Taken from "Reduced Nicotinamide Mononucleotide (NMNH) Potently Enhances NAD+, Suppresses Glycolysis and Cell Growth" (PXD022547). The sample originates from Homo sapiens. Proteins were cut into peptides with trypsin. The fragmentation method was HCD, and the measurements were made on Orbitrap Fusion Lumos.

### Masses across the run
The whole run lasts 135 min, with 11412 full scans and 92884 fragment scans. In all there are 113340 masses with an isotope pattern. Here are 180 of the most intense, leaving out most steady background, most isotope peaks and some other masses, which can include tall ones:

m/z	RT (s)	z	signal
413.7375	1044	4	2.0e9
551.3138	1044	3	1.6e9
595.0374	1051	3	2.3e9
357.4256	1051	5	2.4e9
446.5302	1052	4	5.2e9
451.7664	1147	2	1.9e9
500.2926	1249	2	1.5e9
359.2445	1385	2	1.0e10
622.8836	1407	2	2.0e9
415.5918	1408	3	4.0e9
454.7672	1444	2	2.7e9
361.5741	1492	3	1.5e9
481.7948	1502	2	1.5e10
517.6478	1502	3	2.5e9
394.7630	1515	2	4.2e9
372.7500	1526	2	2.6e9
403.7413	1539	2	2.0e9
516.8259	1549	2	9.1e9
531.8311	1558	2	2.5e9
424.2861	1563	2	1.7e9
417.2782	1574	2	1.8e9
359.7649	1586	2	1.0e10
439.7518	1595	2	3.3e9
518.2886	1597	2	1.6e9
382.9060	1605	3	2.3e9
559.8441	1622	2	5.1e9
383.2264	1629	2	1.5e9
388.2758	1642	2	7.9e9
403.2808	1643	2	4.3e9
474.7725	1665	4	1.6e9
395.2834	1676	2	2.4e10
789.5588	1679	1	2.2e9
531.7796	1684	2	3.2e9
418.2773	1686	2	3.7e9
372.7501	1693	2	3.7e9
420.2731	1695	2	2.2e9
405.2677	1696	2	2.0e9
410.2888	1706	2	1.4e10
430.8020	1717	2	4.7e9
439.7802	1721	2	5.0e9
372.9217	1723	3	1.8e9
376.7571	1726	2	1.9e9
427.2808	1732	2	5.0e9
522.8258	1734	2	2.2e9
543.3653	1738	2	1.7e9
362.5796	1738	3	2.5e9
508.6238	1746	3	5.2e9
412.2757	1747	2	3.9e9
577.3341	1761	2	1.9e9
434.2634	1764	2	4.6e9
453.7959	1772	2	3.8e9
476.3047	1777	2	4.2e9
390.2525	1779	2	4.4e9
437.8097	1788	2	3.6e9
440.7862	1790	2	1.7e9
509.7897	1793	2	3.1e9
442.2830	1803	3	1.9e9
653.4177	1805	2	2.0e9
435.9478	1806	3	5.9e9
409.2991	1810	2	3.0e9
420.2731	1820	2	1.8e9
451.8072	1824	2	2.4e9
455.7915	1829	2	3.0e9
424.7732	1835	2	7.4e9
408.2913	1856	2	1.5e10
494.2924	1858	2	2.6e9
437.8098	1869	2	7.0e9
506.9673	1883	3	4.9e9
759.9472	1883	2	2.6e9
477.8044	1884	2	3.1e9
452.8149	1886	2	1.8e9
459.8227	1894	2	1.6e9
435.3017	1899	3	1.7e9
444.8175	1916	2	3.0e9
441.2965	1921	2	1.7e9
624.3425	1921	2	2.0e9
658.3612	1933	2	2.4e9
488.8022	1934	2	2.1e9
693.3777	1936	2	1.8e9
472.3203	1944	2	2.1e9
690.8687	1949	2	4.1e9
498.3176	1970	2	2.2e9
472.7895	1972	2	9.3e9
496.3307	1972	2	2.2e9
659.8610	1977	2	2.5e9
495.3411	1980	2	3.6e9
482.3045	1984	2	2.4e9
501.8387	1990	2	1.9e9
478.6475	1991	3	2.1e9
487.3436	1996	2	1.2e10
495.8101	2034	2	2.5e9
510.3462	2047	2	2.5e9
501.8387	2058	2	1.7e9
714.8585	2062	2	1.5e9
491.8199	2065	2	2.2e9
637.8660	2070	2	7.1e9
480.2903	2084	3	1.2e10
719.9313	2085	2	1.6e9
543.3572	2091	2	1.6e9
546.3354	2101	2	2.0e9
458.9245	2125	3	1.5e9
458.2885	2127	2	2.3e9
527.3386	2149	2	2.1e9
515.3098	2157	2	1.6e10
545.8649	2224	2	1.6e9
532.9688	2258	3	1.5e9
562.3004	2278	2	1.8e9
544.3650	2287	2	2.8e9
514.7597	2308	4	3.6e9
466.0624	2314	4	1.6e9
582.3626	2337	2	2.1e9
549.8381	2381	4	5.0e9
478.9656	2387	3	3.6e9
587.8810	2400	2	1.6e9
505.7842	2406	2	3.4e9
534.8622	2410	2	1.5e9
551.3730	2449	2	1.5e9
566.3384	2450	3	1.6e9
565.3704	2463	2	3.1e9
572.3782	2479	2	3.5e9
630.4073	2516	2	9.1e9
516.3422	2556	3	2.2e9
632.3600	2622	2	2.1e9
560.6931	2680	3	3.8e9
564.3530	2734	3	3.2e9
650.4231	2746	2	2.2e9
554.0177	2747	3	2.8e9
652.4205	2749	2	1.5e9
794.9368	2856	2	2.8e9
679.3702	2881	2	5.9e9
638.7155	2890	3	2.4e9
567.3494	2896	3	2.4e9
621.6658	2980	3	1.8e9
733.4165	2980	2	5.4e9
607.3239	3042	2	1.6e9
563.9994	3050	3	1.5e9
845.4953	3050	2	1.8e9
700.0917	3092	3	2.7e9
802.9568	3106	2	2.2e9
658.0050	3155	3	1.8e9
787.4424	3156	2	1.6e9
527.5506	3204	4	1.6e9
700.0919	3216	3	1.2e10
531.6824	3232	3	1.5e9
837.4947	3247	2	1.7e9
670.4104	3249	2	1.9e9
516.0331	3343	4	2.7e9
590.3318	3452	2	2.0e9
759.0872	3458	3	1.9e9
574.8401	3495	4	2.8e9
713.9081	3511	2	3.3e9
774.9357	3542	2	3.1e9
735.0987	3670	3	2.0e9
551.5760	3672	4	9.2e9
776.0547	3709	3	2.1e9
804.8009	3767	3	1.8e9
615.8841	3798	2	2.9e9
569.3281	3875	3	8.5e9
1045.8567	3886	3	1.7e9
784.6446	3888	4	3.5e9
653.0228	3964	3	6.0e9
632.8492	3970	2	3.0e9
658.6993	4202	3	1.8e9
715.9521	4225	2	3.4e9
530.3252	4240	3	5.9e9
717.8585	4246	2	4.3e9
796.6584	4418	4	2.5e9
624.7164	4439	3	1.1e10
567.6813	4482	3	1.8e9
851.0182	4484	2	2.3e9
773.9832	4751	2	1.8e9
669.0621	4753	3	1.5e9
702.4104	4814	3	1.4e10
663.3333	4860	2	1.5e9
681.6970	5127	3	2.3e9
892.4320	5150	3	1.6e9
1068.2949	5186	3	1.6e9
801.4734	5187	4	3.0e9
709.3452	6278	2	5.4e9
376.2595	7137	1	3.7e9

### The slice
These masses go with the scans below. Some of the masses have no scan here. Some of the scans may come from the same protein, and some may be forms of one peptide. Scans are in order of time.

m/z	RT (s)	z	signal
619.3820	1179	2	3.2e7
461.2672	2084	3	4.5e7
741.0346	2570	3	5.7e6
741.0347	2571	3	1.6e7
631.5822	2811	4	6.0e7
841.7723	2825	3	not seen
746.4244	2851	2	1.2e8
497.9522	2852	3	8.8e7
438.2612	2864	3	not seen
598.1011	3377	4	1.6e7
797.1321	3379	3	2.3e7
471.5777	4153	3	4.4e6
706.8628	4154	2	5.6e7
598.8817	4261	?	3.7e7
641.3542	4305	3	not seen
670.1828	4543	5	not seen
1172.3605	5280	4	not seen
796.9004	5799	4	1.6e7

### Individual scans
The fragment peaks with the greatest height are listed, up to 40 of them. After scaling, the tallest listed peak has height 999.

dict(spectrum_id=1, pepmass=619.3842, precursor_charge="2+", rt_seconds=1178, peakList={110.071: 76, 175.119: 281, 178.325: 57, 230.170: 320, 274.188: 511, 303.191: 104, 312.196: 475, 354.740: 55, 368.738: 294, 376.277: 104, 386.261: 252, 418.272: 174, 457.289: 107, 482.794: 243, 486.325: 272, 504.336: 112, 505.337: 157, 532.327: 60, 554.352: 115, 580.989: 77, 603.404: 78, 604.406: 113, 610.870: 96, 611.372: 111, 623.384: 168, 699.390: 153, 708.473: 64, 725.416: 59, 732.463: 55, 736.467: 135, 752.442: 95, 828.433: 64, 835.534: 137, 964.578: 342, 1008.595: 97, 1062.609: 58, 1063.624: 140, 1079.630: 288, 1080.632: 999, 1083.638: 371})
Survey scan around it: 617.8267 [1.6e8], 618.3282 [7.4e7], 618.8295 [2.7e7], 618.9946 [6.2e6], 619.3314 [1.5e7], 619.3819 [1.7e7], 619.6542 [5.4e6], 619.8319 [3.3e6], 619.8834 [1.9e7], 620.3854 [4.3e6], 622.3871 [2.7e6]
Suggested sequence: K[TMT6plex]QHLVEVR
Estimated probability: 0.65
Other candidates: [TMT6plex]-KQHLVEVR, 0.10
The fragments leave the site open.
Fragment assignments, assuming the first: 175.119 [y1 +R] | 274.188 [y2 +V] | 752.442 [y6] | 486.325 [b2 +K[TMT6plex]Q] | 623.384 [b3 +H] | 736.467 [b4 +L] | 368.738 [b4^2] | 835.534 [b5 +V] | 418.272 [b5^2] | 964.578 [b6 +E] | 482.794 [b6^2] | 532.327 [b7^2 +V] | 708.473 [a4] | 610.870 [precursor-NH3^2] | 110.071 [Imm-H] | 230.170 [intact tag] | 611.372 [precursor-NH3^2 iso1]

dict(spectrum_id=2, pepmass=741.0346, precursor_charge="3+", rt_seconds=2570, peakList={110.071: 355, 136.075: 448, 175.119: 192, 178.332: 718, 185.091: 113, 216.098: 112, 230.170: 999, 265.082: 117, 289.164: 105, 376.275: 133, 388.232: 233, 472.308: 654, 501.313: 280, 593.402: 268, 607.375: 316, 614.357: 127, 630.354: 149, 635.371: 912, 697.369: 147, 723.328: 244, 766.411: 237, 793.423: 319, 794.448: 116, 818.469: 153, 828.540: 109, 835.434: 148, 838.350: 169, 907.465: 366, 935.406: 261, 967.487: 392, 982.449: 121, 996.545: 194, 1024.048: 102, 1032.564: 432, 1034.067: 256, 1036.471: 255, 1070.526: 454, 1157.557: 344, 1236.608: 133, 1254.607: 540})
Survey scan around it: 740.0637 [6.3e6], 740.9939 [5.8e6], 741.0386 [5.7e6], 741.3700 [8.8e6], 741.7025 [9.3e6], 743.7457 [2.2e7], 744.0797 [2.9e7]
Suggested sequence: K[TMT6plex]NYMSNPSYNYEIVNR
Estimated probability: 0.99
Fragment assignments: 175.119 [y1 +R] | 289.164 [y2 +N] | 388.232 [y3 +V] | 501.313 [y4 +I] | 630.354 [y5 +E] | 793.423 [y6 +Y] | 907.465 [y7 +N] | 1070.526 [y8 +Y] | 1157.557 [y9 +S] | 1254.607 [y10 +P] | 472.308 [b2 +K[TMT6plex]N] | 635.371 [b3 +Y] | 766.411 [b4 +M] | 967.487 [b6 +SN] | 1236.608 [y10-H2O] | 835.434 [b5-H2O] | 607.375 [a3] | 185.091 [internal PS] | 136.075 [Imm-Y] | 230.170 [intact tag]

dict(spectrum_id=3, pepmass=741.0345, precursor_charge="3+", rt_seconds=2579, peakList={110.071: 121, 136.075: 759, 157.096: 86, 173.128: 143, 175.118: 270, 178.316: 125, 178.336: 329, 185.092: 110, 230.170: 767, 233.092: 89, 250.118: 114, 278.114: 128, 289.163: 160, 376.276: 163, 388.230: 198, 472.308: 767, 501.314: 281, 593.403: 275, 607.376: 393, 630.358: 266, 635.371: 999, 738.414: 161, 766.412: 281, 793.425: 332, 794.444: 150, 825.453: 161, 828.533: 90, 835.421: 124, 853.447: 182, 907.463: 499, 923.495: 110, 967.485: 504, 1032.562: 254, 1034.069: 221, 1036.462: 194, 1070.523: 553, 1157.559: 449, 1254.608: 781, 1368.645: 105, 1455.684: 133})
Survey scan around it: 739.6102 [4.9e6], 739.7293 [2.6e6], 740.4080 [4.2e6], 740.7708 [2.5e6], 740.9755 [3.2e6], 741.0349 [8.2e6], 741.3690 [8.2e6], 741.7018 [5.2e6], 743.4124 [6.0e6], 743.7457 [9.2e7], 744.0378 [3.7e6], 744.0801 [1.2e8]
Same precursor as scan 2 and at about the same time. Recurring here: that scan's y3, y4, y5, y6, y7, y8, y9 and y10.
Suggested sequence: K[TMT6plex]NYMSNPSYNYEIVNR
Estimated probability: 0.99
Fragment assignments: 175.118 [y1 +R] | 289.163 [y2 +N] | 388.230 [y3 +V] | 501.314 [y4 +I] | 630.358 [y5 +E] | 793.425 [y6 +Y] | 907.463 [y7 +N] | 1070.523 [y8 +Y] | 1157.559 [y9 +S] | 1254.608 [y10 +P] | 1368.645 [y11 +N] | 1455.684 [y12 +S] | 472.308 [b2 +K[TMT6plex]N] | 635.371 [b3 +Y] | 766.412 [b4 +M] | 853.447 [b5 +S] | 967.485 [b6 +N] | 607.376 [a3] | 738.414 [a4] | 825.453 [a5] | 157.096 [internal PS-CO] | 185.092 [internal PS] | 250.118 [internal NY-CO] | 278.114 [internal NY] | 136.075 [Imm-Y] | 230.170 [intact tag]

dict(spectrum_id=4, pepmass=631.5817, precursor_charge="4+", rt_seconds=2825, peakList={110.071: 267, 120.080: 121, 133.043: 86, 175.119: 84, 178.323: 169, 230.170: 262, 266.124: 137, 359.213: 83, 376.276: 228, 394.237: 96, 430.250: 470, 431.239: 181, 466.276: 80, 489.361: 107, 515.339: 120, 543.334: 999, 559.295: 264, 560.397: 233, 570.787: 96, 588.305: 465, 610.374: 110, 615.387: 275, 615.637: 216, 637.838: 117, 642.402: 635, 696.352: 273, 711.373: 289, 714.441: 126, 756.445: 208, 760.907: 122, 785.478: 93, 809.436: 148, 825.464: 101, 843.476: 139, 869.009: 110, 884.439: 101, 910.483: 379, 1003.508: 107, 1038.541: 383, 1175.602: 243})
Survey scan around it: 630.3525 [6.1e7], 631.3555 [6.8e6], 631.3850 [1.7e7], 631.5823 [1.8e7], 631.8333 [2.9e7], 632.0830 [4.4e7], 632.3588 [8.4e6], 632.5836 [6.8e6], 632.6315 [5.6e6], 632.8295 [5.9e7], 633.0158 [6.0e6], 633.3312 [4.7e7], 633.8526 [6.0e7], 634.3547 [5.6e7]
Suggested sequence: [TMT6plex]-EAIVNSC[Carbamidomethyl]VFVHQTLHQANAR
Estimated probability: 0.99
Fragment assignments: 175.119 [y1 +R] | 431.239 [y4 +ANA] | 559.295 [y5 +Q] | 696.352 [y6 +H] | 809.436 [y7 +L] | 910.483 [y8 +T] | 1038.541 [y9 +Q] | 1175.602 [y10 +H] | 588.305 [y10^2] | 637.838 [y11^2 +V] | 711.373 [y12^2 +F] | 760.907 [y13^2 +V] | 884.439 [y15^2 +SC[Carbamidomethyl]] | 359.213 [b1 +[TMT6plex]-E] | 430.250 [b2 +A] | 543.334 [b3 +I] | 642.402 [b4 +V] | 756.445 [b5 +N] | 843.476 [b6 +S] | 1003.508 [b7 +C[Carbamidomethyl]] | 825.464 [b6-H2O] | 515.339 [a3] | 266.124 [internal HQ] | 110.071 [Imm-H] | 120.080 [Imm-F] | 133.043 [Imm-C(cam)] | 230.170 [intact tag]

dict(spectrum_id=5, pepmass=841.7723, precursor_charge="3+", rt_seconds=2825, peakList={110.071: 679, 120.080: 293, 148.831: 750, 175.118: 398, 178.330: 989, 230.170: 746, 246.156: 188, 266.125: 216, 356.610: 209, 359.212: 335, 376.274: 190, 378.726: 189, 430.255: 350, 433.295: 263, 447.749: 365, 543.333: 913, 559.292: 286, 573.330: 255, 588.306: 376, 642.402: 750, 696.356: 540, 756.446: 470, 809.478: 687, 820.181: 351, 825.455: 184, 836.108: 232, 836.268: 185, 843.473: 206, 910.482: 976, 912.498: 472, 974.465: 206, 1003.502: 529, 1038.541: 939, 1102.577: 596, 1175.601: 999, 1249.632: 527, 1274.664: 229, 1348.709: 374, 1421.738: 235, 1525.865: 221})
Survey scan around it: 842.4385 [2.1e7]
The same neutral mass as scan 4, in a different charge state and at about the same time. Shared peaks include scan 4's b7, y1, y5, y6, y8, y9, y10 and y10^2.
Suggested sequence: [TMT6plex]-EAIVNSC[Carbamidomethyl]VFVHQTLHQANAR
Estimated probability: 0.99
Fragment assignments: 175.118 [y1 +R] | 246.156 [y2 +A] | 559.292 [y5 +QAN] | 696.356 [y6 +H] | 910.482 [y8 +TL] | 1038.541 [y9 +Q] | 1175.601 [y10 +H] | 588.306 [y10^2] | 1274.664 [y11 +V] | 1421.738 [y12 +F] | 359.212 [b1 +[TMT6plex]-E] | 430.255 [b2 +A] | 543.333 [b3 +I] | 642.402 [b4 +V] | 756.446 [b5 +N] | 843.473 [b6 +S] | 1003.502 [b7 +C[Carbamidomethyl]] | 1102.577 [b8 +V] | 1249.632 [b9 +F] | 1348.709 [b10 +V] | 825.455 [b6-H2O] | 836.108 [precursor-NH3^3] | 266.125 [internal HQ] | 110.071 [Imm-H] | 120.080 [Imm-F] | 230.170 [intact tag]

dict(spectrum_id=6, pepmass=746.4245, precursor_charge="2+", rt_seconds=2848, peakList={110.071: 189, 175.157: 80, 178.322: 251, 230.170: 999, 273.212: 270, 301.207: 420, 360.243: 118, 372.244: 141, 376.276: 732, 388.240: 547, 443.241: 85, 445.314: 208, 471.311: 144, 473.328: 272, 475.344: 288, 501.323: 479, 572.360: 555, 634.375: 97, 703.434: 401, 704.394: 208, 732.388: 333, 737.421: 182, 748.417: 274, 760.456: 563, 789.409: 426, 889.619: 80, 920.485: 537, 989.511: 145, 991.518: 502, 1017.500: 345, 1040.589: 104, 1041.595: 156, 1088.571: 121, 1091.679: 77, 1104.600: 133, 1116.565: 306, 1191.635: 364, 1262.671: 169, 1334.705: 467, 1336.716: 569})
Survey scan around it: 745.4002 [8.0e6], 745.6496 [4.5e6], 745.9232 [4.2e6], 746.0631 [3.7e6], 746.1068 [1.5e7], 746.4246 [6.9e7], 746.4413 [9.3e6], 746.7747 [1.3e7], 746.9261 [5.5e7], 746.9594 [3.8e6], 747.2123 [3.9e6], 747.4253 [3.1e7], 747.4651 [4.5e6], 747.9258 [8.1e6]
Suggested sequence: [TMT6plex]-ASLAC[Carbamidomethyl]GPMVK[TMT6plex]
Estimated probability: 0.99
Fragment assignments: 376.276 [y1 +K[TMT6plex]] | 475.344 [y2 +V] | 703.434 [y4 +PM] | 760.456 [y5 +G] | 920.485 [y6 +C[Carbamidomethyl]] | 991.518 [y7 +A] | 1104.600 [y8 +L] | 1191.635 [y9 +S] | 301.207 [b1 +[TMT6plex]-A] | 388.240 [b2 +S] | 501.323 [b3 +L] | 572.360 [b4 +A] | 732.388 [b5 +C[Carbamidomethyl]] | 789.409 [b6 +G] | 1017.500 [b8 +PM] | 1116.565 [b9 +V] | 273.212 [a1] | 360.243 [a2] | 473.328 [a3] | 704.394 [a5] | 989.511 [a8] | 1088.571 [a9] | 737.421 [precursor-H2O^2] | 230.170 [intact tag]
Another precursor seems to contribute: [TMT6plex]-AAVYNHFISDGVK[TMT6plex]K[TMT6plex], 3+, precursor 746.11. Ions: 372.244 [b2] | 471.311 [b3] | 634.375 [b4] | 748.417 [b5] | 889.619 [y4] | 1091.679 [y6]

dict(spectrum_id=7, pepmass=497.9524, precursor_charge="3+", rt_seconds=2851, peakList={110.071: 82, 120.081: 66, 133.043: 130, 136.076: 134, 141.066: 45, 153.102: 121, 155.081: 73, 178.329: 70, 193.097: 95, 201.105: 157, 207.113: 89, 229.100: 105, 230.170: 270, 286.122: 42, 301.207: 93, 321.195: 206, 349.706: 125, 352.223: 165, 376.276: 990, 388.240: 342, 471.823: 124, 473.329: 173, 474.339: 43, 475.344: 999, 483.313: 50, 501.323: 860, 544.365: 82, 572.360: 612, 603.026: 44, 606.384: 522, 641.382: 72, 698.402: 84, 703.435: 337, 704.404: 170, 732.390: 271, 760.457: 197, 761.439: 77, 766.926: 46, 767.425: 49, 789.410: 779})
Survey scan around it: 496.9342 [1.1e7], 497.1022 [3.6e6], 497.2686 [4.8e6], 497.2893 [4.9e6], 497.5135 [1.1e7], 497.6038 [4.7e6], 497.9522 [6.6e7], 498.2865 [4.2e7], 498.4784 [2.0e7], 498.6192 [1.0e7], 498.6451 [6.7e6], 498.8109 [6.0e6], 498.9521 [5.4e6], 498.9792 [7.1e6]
The same neutral mass as scan 6, in a different charge state and at about the same time. Recurring here: scan 6's b3, b4, b5, b6, y1, y2, y4 and y5.
Suggested sequence: [TMT6plex]-ASLAC[Carbamidomethyl]GPMVK[TMT6plex]
Estimated probability: 0.99
Fragment assignments: 376.276 [y1 +K[TMT6plex]] | 475.344 [y2 +V] | 606.384 [y3 +M] | 703.435 [y4 +P] | 352.223 [y4^2] | 760.457 [y5 +G] | 301.207 [b1 +[TMT6plex]-A] | 388.240 [b2 +S] | 501.323 [b3 +L] | 572.360 [b4 +A] | 732.390 [b5 +C[Carbamidomethyl]] | 789.410 [b6 +G] | 483.313 [b3-H2O] | 473.329 [a3] | 544.365 [a4] | 155.081 [internal GP] | 201.105 [internal PM-CO] | 229.100 [internal PM] | 286.122 [internal GPM] | 133.043 [Imm-C(cam)] | 230.170 [intact tag]

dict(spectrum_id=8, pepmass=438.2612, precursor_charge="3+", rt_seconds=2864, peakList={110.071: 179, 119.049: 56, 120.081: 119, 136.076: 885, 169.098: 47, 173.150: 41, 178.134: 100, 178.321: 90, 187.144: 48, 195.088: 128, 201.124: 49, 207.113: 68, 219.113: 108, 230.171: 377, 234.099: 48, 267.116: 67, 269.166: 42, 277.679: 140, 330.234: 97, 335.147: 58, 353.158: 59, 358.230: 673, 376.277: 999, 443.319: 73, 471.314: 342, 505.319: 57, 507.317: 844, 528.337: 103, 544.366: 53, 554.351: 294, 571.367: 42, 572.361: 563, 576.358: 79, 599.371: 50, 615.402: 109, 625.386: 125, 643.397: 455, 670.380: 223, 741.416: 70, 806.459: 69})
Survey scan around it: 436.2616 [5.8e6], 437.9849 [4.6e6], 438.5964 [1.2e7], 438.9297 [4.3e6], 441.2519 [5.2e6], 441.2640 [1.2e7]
Suggested sequence: [TMT6plex]-QLTAYMK[TMT6plex]
Estimated probability: 0.99
Fragment assignments: 376.277 [y1 +K[TMT6plex]] | 507.317 [y2 +M] | 670.380 [y3 +Y] | 741.416 [y4 +A] | 358.230 [b1 +[TMT6plex]-Q] | 471.314 [b2 +L] | 572.361 [b3 +T] | 643.397 [b4 +A] | 806.459 [b5 +Y] | 554.351 [b3-H2O] | 625.386 [b4-H2O] | 330.234 [a1] | 443.319 [a2] | 544.366 [a3] | 615.402 [a4] | 136.076 [Imm-Y] | 230.171 [intact tag]

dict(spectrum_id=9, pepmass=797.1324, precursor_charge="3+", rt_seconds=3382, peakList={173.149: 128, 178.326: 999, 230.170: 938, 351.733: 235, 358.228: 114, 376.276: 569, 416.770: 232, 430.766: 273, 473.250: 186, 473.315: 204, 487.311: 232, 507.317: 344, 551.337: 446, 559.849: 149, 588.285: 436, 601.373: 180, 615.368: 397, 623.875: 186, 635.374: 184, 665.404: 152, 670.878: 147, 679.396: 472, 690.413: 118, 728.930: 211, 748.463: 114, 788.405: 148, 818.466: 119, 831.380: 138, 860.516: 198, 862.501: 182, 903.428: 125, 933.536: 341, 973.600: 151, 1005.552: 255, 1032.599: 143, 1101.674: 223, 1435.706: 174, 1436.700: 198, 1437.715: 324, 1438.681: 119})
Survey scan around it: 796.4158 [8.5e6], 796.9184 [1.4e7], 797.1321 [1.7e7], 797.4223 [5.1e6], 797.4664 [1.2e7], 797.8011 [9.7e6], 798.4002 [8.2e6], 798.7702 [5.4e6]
Suggested sequence: [TMT6plex]-K[TMT6plex]DSAIQQQVANLQMK[TMT6plex]
Estimated probability: 0.99
Fragment assignments: 376.276 [y1 +K[TMT6plex]] | 507.317 [y2 +M] | 635.374 [y3 +Q] | 748.463 [y4 +L] | 862.501 [y5 +N] | 933.536 [y6 +A] | 1032.599 [y7 +V] | 351.733 [b2^2 +[TMT6plex]-K[TMT6plex]D] | 860.516 [b4 +SA] | 430.766 [b4^2] | 973.600 [b5 +I] | 487.311 [b5^2] | 1101.674 [b6 +Q] | 551.337 [b6^2] | 615.368 [b7^2 +Q] | 679.396 [b8^2 +Q] | 728.930 [b9^2 +V] | 670.878 [b8-NH3^2] | 230.170 [intact tag]

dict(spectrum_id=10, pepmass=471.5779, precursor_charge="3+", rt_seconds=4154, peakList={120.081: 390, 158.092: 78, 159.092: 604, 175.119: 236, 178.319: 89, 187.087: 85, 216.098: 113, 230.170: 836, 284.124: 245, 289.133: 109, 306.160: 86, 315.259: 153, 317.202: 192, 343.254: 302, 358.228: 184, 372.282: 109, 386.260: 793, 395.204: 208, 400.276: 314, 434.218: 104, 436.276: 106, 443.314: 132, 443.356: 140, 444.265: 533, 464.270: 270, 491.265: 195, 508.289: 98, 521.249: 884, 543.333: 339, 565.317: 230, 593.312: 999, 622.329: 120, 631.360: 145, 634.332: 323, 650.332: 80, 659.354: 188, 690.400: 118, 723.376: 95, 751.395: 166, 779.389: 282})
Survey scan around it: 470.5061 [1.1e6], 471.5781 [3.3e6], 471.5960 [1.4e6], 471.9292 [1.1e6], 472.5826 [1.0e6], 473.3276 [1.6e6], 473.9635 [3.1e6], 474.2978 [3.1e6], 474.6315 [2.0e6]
Suggested sequence: [TMT6plex]-SFEWLSQMR
Estimated probability: 0.99
Fragment assignments: 175.119 [y1 +R] | 306.160 [y2 +M] | 434.218 [y3 +Q] | 521.249 [y4 +S] | 634.332 [y5 +L] | 317.202 [b1 +[TMT6plex]-S] | 464.270 [b2 +F] | 593.312 [b3 +E] | 779.389 [b4 +W] | 158.092 [y1-NH3] | 289.133 [y2-NH3] | 436.276 [a2] | 565.317 [a3] | 751.395 [a4] | 216.098 [internal SQ] | 120.081 [Imm-F] | 159.092 [Imm-W] | 230.170 [intact tag]
Another precursor seems to contribute: [TMT6plex]-VDVFTNLGYR, 3+, precursor 471.60. Ions: 395.204 [y3] | 444.265 [b2] | 508.289 [y4] | 543.333 [b3] | 622.329 [y5] | 690.400 [b4] | 723.376 [y6]

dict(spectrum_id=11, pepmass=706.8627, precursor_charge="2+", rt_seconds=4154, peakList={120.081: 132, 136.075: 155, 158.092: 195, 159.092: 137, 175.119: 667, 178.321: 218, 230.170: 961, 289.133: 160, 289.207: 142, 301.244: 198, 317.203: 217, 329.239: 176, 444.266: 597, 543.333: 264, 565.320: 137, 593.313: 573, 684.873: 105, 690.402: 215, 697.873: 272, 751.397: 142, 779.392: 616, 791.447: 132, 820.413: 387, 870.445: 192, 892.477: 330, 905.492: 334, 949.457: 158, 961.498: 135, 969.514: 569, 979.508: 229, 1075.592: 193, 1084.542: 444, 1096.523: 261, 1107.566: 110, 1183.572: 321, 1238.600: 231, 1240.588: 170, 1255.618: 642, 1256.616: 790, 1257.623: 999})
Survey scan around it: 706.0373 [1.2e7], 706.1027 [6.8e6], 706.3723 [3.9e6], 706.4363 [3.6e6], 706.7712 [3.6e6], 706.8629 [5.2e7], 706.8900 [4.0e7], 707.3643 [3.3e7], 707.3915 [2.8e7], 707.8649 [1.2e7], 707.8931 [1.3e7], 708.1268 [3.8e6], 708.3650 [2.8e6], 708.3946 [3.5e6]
Same neutral mass as scan 10, at another charge and at about the same time. The peaks in common include scan 10's b1, b3, b4 and y1.
Suggested sequence: [TMT6plex]-SFEWLSQMR
Estimated probability: 0.99
Fragment assignments: 175.119 [y1 +R] | 820.413 [y6] | 949.457 [y7 +E] | 1096.523 [y8 +F] | 317.203 [b1 +[TMT6plex]-S] | 593.313 [b3 +FE] | 779.392 [b4 +W] | 892.477 [b5 +L] | 979.508 [b6 +S] | 1107.566 [b7 +Q] | 1238.600 [b8 +M] | 158.092 [y1-NH3] | 289.133 [y2-NH3] | 961.498 [b6-H2O] | 289.207 [a1] | 565.320 [a3] | 751.397 [a4] | 120.081 [Imm-F] | 159.092 [Imm-W] | 230.170 [intact tag]
Another precursor seems to contribute: [TMT6plex]-VDVFTNLGYR, 2+, precursor 706.89. Ions: 444.266 [b2] | 543.333 [b3] | 690.402 [b4] | 791.447 [b5] | 870.445 [y7] | 905.492 [b6] | 969.514 [y8] | 1075.592 [b8] | 1084.542 [y9]

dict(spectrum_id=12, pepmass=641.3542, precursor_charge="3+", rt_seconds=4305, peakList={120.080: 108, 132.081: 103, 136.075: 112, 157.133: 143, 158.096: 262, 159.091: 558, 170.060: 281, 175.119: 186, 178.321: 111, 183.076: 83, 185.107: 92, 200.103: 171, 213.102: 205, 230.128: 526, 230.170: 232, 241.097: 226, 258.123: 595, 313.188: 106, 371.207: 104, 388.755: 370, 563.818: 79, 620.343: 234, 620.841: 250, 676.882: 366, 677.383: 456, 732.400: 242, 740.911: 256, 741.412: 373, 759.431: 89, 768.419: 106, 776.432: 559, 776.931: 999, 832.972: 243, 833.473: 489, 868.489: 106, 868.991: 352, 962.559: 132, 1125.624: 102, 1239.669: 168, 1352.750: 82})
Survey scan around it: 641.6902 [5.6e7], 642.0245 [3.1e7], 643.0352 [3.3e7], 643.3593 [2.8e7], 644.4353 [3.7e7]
Suggested sequence: WAIAQLNYADMLK[TMT6plex]R
Estimated probability: 0.99
Fragment assignments: 175.119 [y1 +R] | 388.755 [y4^2 +MLK[TMT6plex]] | 962.559 [y6 +AD] | 1125.624 [y7 +Y] | 1239.669 [y8 +N] | 620.343 [y8^2] | 1352.750 [y9 +L] | 676.882 [y9^2] | 740.911 [y10^2 +Q] | 776.432 [y11^2 +A] | 832.972 [y12^2 +I] | 868.489 [y13^2 +A] | 258.123 [b2 +WA] | 371.207 [b3 +I] | 732.400 [y10-NH3^2] | 230.128 [a2] | 200.103 [internal AQ] | 313.188 [internal IAQ] | 136.075 [Imm-Y] | 159.091 [Imm-W] | 230.170 [intact tag] | 620.841 [y8^2 iso1] | 677.383 [y9^2 iso1] | 741.412 [y10^2 iso1] | 776.931 [y11^2 iso1]

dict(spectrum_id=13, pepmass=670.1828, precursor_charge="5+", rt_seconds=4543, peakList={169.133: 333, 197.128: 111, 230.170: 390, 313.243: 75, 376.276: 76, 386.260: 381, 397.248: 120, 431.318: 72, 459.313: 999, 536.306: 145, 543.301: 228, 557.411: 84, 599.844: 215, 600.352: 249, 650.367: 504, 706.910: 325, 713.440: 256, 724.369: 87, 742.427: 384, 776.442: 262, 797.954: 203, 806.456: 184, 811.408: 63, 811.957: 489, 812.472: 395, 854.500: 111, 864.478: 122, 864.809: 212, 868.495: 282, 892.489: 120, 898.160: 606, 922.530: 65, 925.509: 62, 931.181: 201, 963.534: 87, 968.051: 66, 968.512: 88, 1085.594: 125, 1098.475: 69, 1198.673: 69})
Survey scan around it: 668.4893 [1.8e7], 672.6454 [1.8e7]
Suggested sequence: TK[TMT6plex]PVTGNLRPEEALQALTIYEGK[TMT6plex]FGR
Estimated probability: 0.99
Fragment assignments: 397.248 [y5^2] | 922.530 [y6 +E] | 1085.594 [y7 +Y] | 543.301 [y7^2] | 1198.673 [y8 +I] | 599.844 [y8^2] | 650.367 [y9^2 +T] | 706.910 [y10^2 +L] | 742.427 [y11^2 +A] | 806.456 [y12^2 +Q] | 864.478 [y21^3] | 898.160 [y22^3 +T] | 931.181 [y23^3 +V] | 963.534 [y24^3 +P] | 459.313 [b2 +TK[TMT6plex]] | 776.442 [b12^2] | 811.957 [b13^2 +A] | 868.495 [b14^2 +L] | 968.051 [b16^2 +QA] | 431.318 [a2] | 169.133 [internal PV-CO] | 197.128 [internal PV] | 230.170 [intact tag] | 864.809 [y21^3 iso1]

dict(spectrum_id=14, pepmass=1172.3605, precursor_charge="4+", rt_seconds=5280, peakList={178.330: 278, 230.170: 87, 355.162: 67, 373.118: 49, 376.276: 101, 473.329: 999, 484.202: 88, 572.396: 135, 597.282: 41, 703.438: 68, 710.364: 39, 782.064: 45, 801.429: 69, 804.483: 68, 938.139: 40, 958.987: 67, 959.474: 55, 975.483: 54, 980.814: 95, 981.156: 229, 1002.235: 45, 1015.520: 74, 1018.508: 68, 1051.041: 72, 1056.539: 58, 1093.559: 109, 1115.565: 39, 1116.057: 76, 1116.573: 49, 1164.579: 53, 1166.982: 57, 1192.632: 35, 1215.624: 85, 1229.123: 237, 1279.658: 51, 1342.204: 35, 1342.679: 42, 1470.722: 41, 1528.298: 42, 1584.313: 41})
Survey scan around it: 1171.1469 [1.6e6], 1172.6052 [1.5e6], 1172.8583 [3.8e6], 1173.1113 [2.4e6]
Suggested sequence: [TMT6plex]-EK[TMT6plex]EERGEAVDEGEIAENLPEQEILIQSVC[Carbamidomethyl]ETMVPK[TMT6plex]
Estimated probability: 0.99
Fragment assignments: 376.276 [y1 +K[TMT6plex]] | 473.329 [y2 +P] | 572.396 [y3 +V] | 703.438 [y4 +M] | 804.483 [y5 +T] | 1093.559 [y7 +C[Carbamidomethyl]E] | 1192.632 [y8 +V] | 1279.658 [y9 +S] | 801.429 [b10^2] | 958.987 [b13^2 +EGE] | 1015.520 [b14^2 +I] | 1051.041 [b15^2 +A] | 1115.565 [b16^2 +E] | 782.064 [b17^3 +N] | 1229.123 [b18^2 +L] | 1470.722 [b22^2] | 980.814 [b22^3] | 1018.508 [b23^3 +I] | 355.162 [internal PEQ] | 484.202 [internal PEQE] | 230.170 [intact tag] | 981.156 [b22^3 iso1] | 1116.057 [b16^2 iso1]

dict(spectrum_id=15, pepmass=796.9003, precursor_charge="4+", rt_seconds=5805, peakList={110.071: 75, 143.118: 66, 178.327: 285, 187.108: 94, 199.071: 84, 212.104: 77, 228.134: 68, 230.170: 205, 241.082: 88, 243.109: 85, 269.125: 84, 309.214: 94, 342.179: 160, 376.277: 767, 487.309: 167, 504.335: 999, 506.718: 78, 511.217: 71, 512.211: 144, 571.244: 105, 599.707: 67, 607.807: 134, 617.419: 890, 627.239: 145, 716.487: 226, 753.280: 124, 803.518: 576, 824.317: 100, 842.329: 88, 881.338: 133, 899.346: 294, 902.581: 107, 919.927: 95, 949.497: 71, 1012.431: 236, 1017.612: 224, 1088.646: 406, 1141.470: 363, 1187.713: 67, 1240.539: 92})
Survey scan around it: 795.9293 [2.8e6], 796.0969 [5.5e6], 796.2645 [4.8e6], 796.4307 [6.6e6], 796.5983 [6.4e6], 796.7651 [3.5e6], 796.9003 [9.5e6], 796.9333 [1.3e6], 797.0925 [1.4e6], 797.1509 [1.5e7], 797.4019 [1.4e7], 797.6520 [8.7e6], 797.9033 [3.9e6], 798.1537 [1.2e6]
Suggested sequence: [Acetyl]-SEPGGGGGEDGSAGLEVSAVQNVADVSVLQK[TMT6plex]
Estimated probability: 0.90
Fragment assignments: 376.277 [y1 +K[TMT6plex]] | 504.335 [y2 +Q] | 617.419 [y3 +L] | 309.214 [y3^2] | 716.487 [y4 +V] | 803.518 [y5 +S] | 902.581 [y6 +V] | 1017.612 [y7 +D] | 1088.646 [y8 +A] | 1187.713 [y9 +V] | 487.309 [y2-NH3] | 241.082 [b2-H2O] | 187.108 [internal VS] | 212.104 [internal PGG] | 228.134 [internal VQ] | 243.109 [internal QN] | 269.125 [internal PGGG] | 342.179 [internal VQN] | 230.170 [intact tag]

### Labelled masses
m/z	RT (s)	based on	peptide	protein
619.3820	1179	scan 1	K[TMT6plex]QHLVEVR (uncertain)	DYNC1H1, if the peptide is right
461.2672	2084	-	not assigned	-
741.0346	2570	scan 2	K[TMT6plex]NYMSNPSYNYEIVNR	DYNC1H1
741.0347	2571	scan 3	K[TMT6plex]NYMSNPSYNYEIVNR	DYNC1H1
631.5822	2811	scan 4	[TMT6plex]-EAIVNSC[Carbamidomethyl]VFVHQTLHQANAR	DYNC1H1
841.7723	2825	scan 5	[TMT6plex]-EAIVNSC[Carbamidomethyl]VFVHQTLHQANAR	DYNC1H1
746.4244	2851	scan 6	[TMT6plex]-ASLAC[Carbamidomethyl]GPMVK[TMT6plex]	DYNC1H1
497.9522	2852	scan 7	[TMT6plex]-ASLAC[Carbamidomethyl]GPMVK[TMT6plex]	DYNC1H1
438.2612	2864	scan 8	[TMT6plex]-QLTAYMK[TMT6plex]	DYNC1H1
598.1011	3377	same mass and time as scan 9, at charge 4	[TMT6plex]-K[TMT6plex]DSAIQQQVANLQMK[TMT6plex]	DYNC1H1
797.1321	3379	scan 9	[TMT6plex]-K[TMT6plex]DSAIQQQVANLQMK[TMT6plex]	DYNC1H1
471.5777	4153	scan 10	[TMT6plex]-SFEWLSQMR	DYNC1H1
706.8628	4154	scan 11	[TMT6plex]-SFEWLSQMR	DYNC1H1
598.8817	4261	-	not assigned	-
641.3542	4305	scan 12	WAIAQLNYADMLK[TMT6plex]R	DYNC1H1
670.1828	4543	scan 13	TK[TMT6plex]PVTGNLRPEEALQALTIYEGK[TMT6plex]FGR	DYNC1H1
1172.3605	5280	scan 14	[TMT6plex]-EK[TMT6plex]EERGEAVDEGEIAENLPEQEILIQSVC[Carbamidomethyl]ETMVPK[TMT6plex]	DYNC1H1
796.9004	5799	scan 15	[Acetyl]-SEPGGGGGEDGSAGLEVSAVQNVADVSVLQK[TMT6plex]	DYNC1H1

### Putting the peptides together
- Scans 2, 3, 4, 5, 6, 7, 8, 9, 10, 11, 12, 13, 14 and 15: 10 peptides of Cytoplasmic dynein 1 heavy chain 1 (DYNC1H1, Q14204). These scans cover residues 2-32, 657-663, 1228-1242, 1264-1289, 1835-1843, 2114-2148, 3141-3160 and 3369-3408 of its 4646 residues. Scan 1 may belong here too.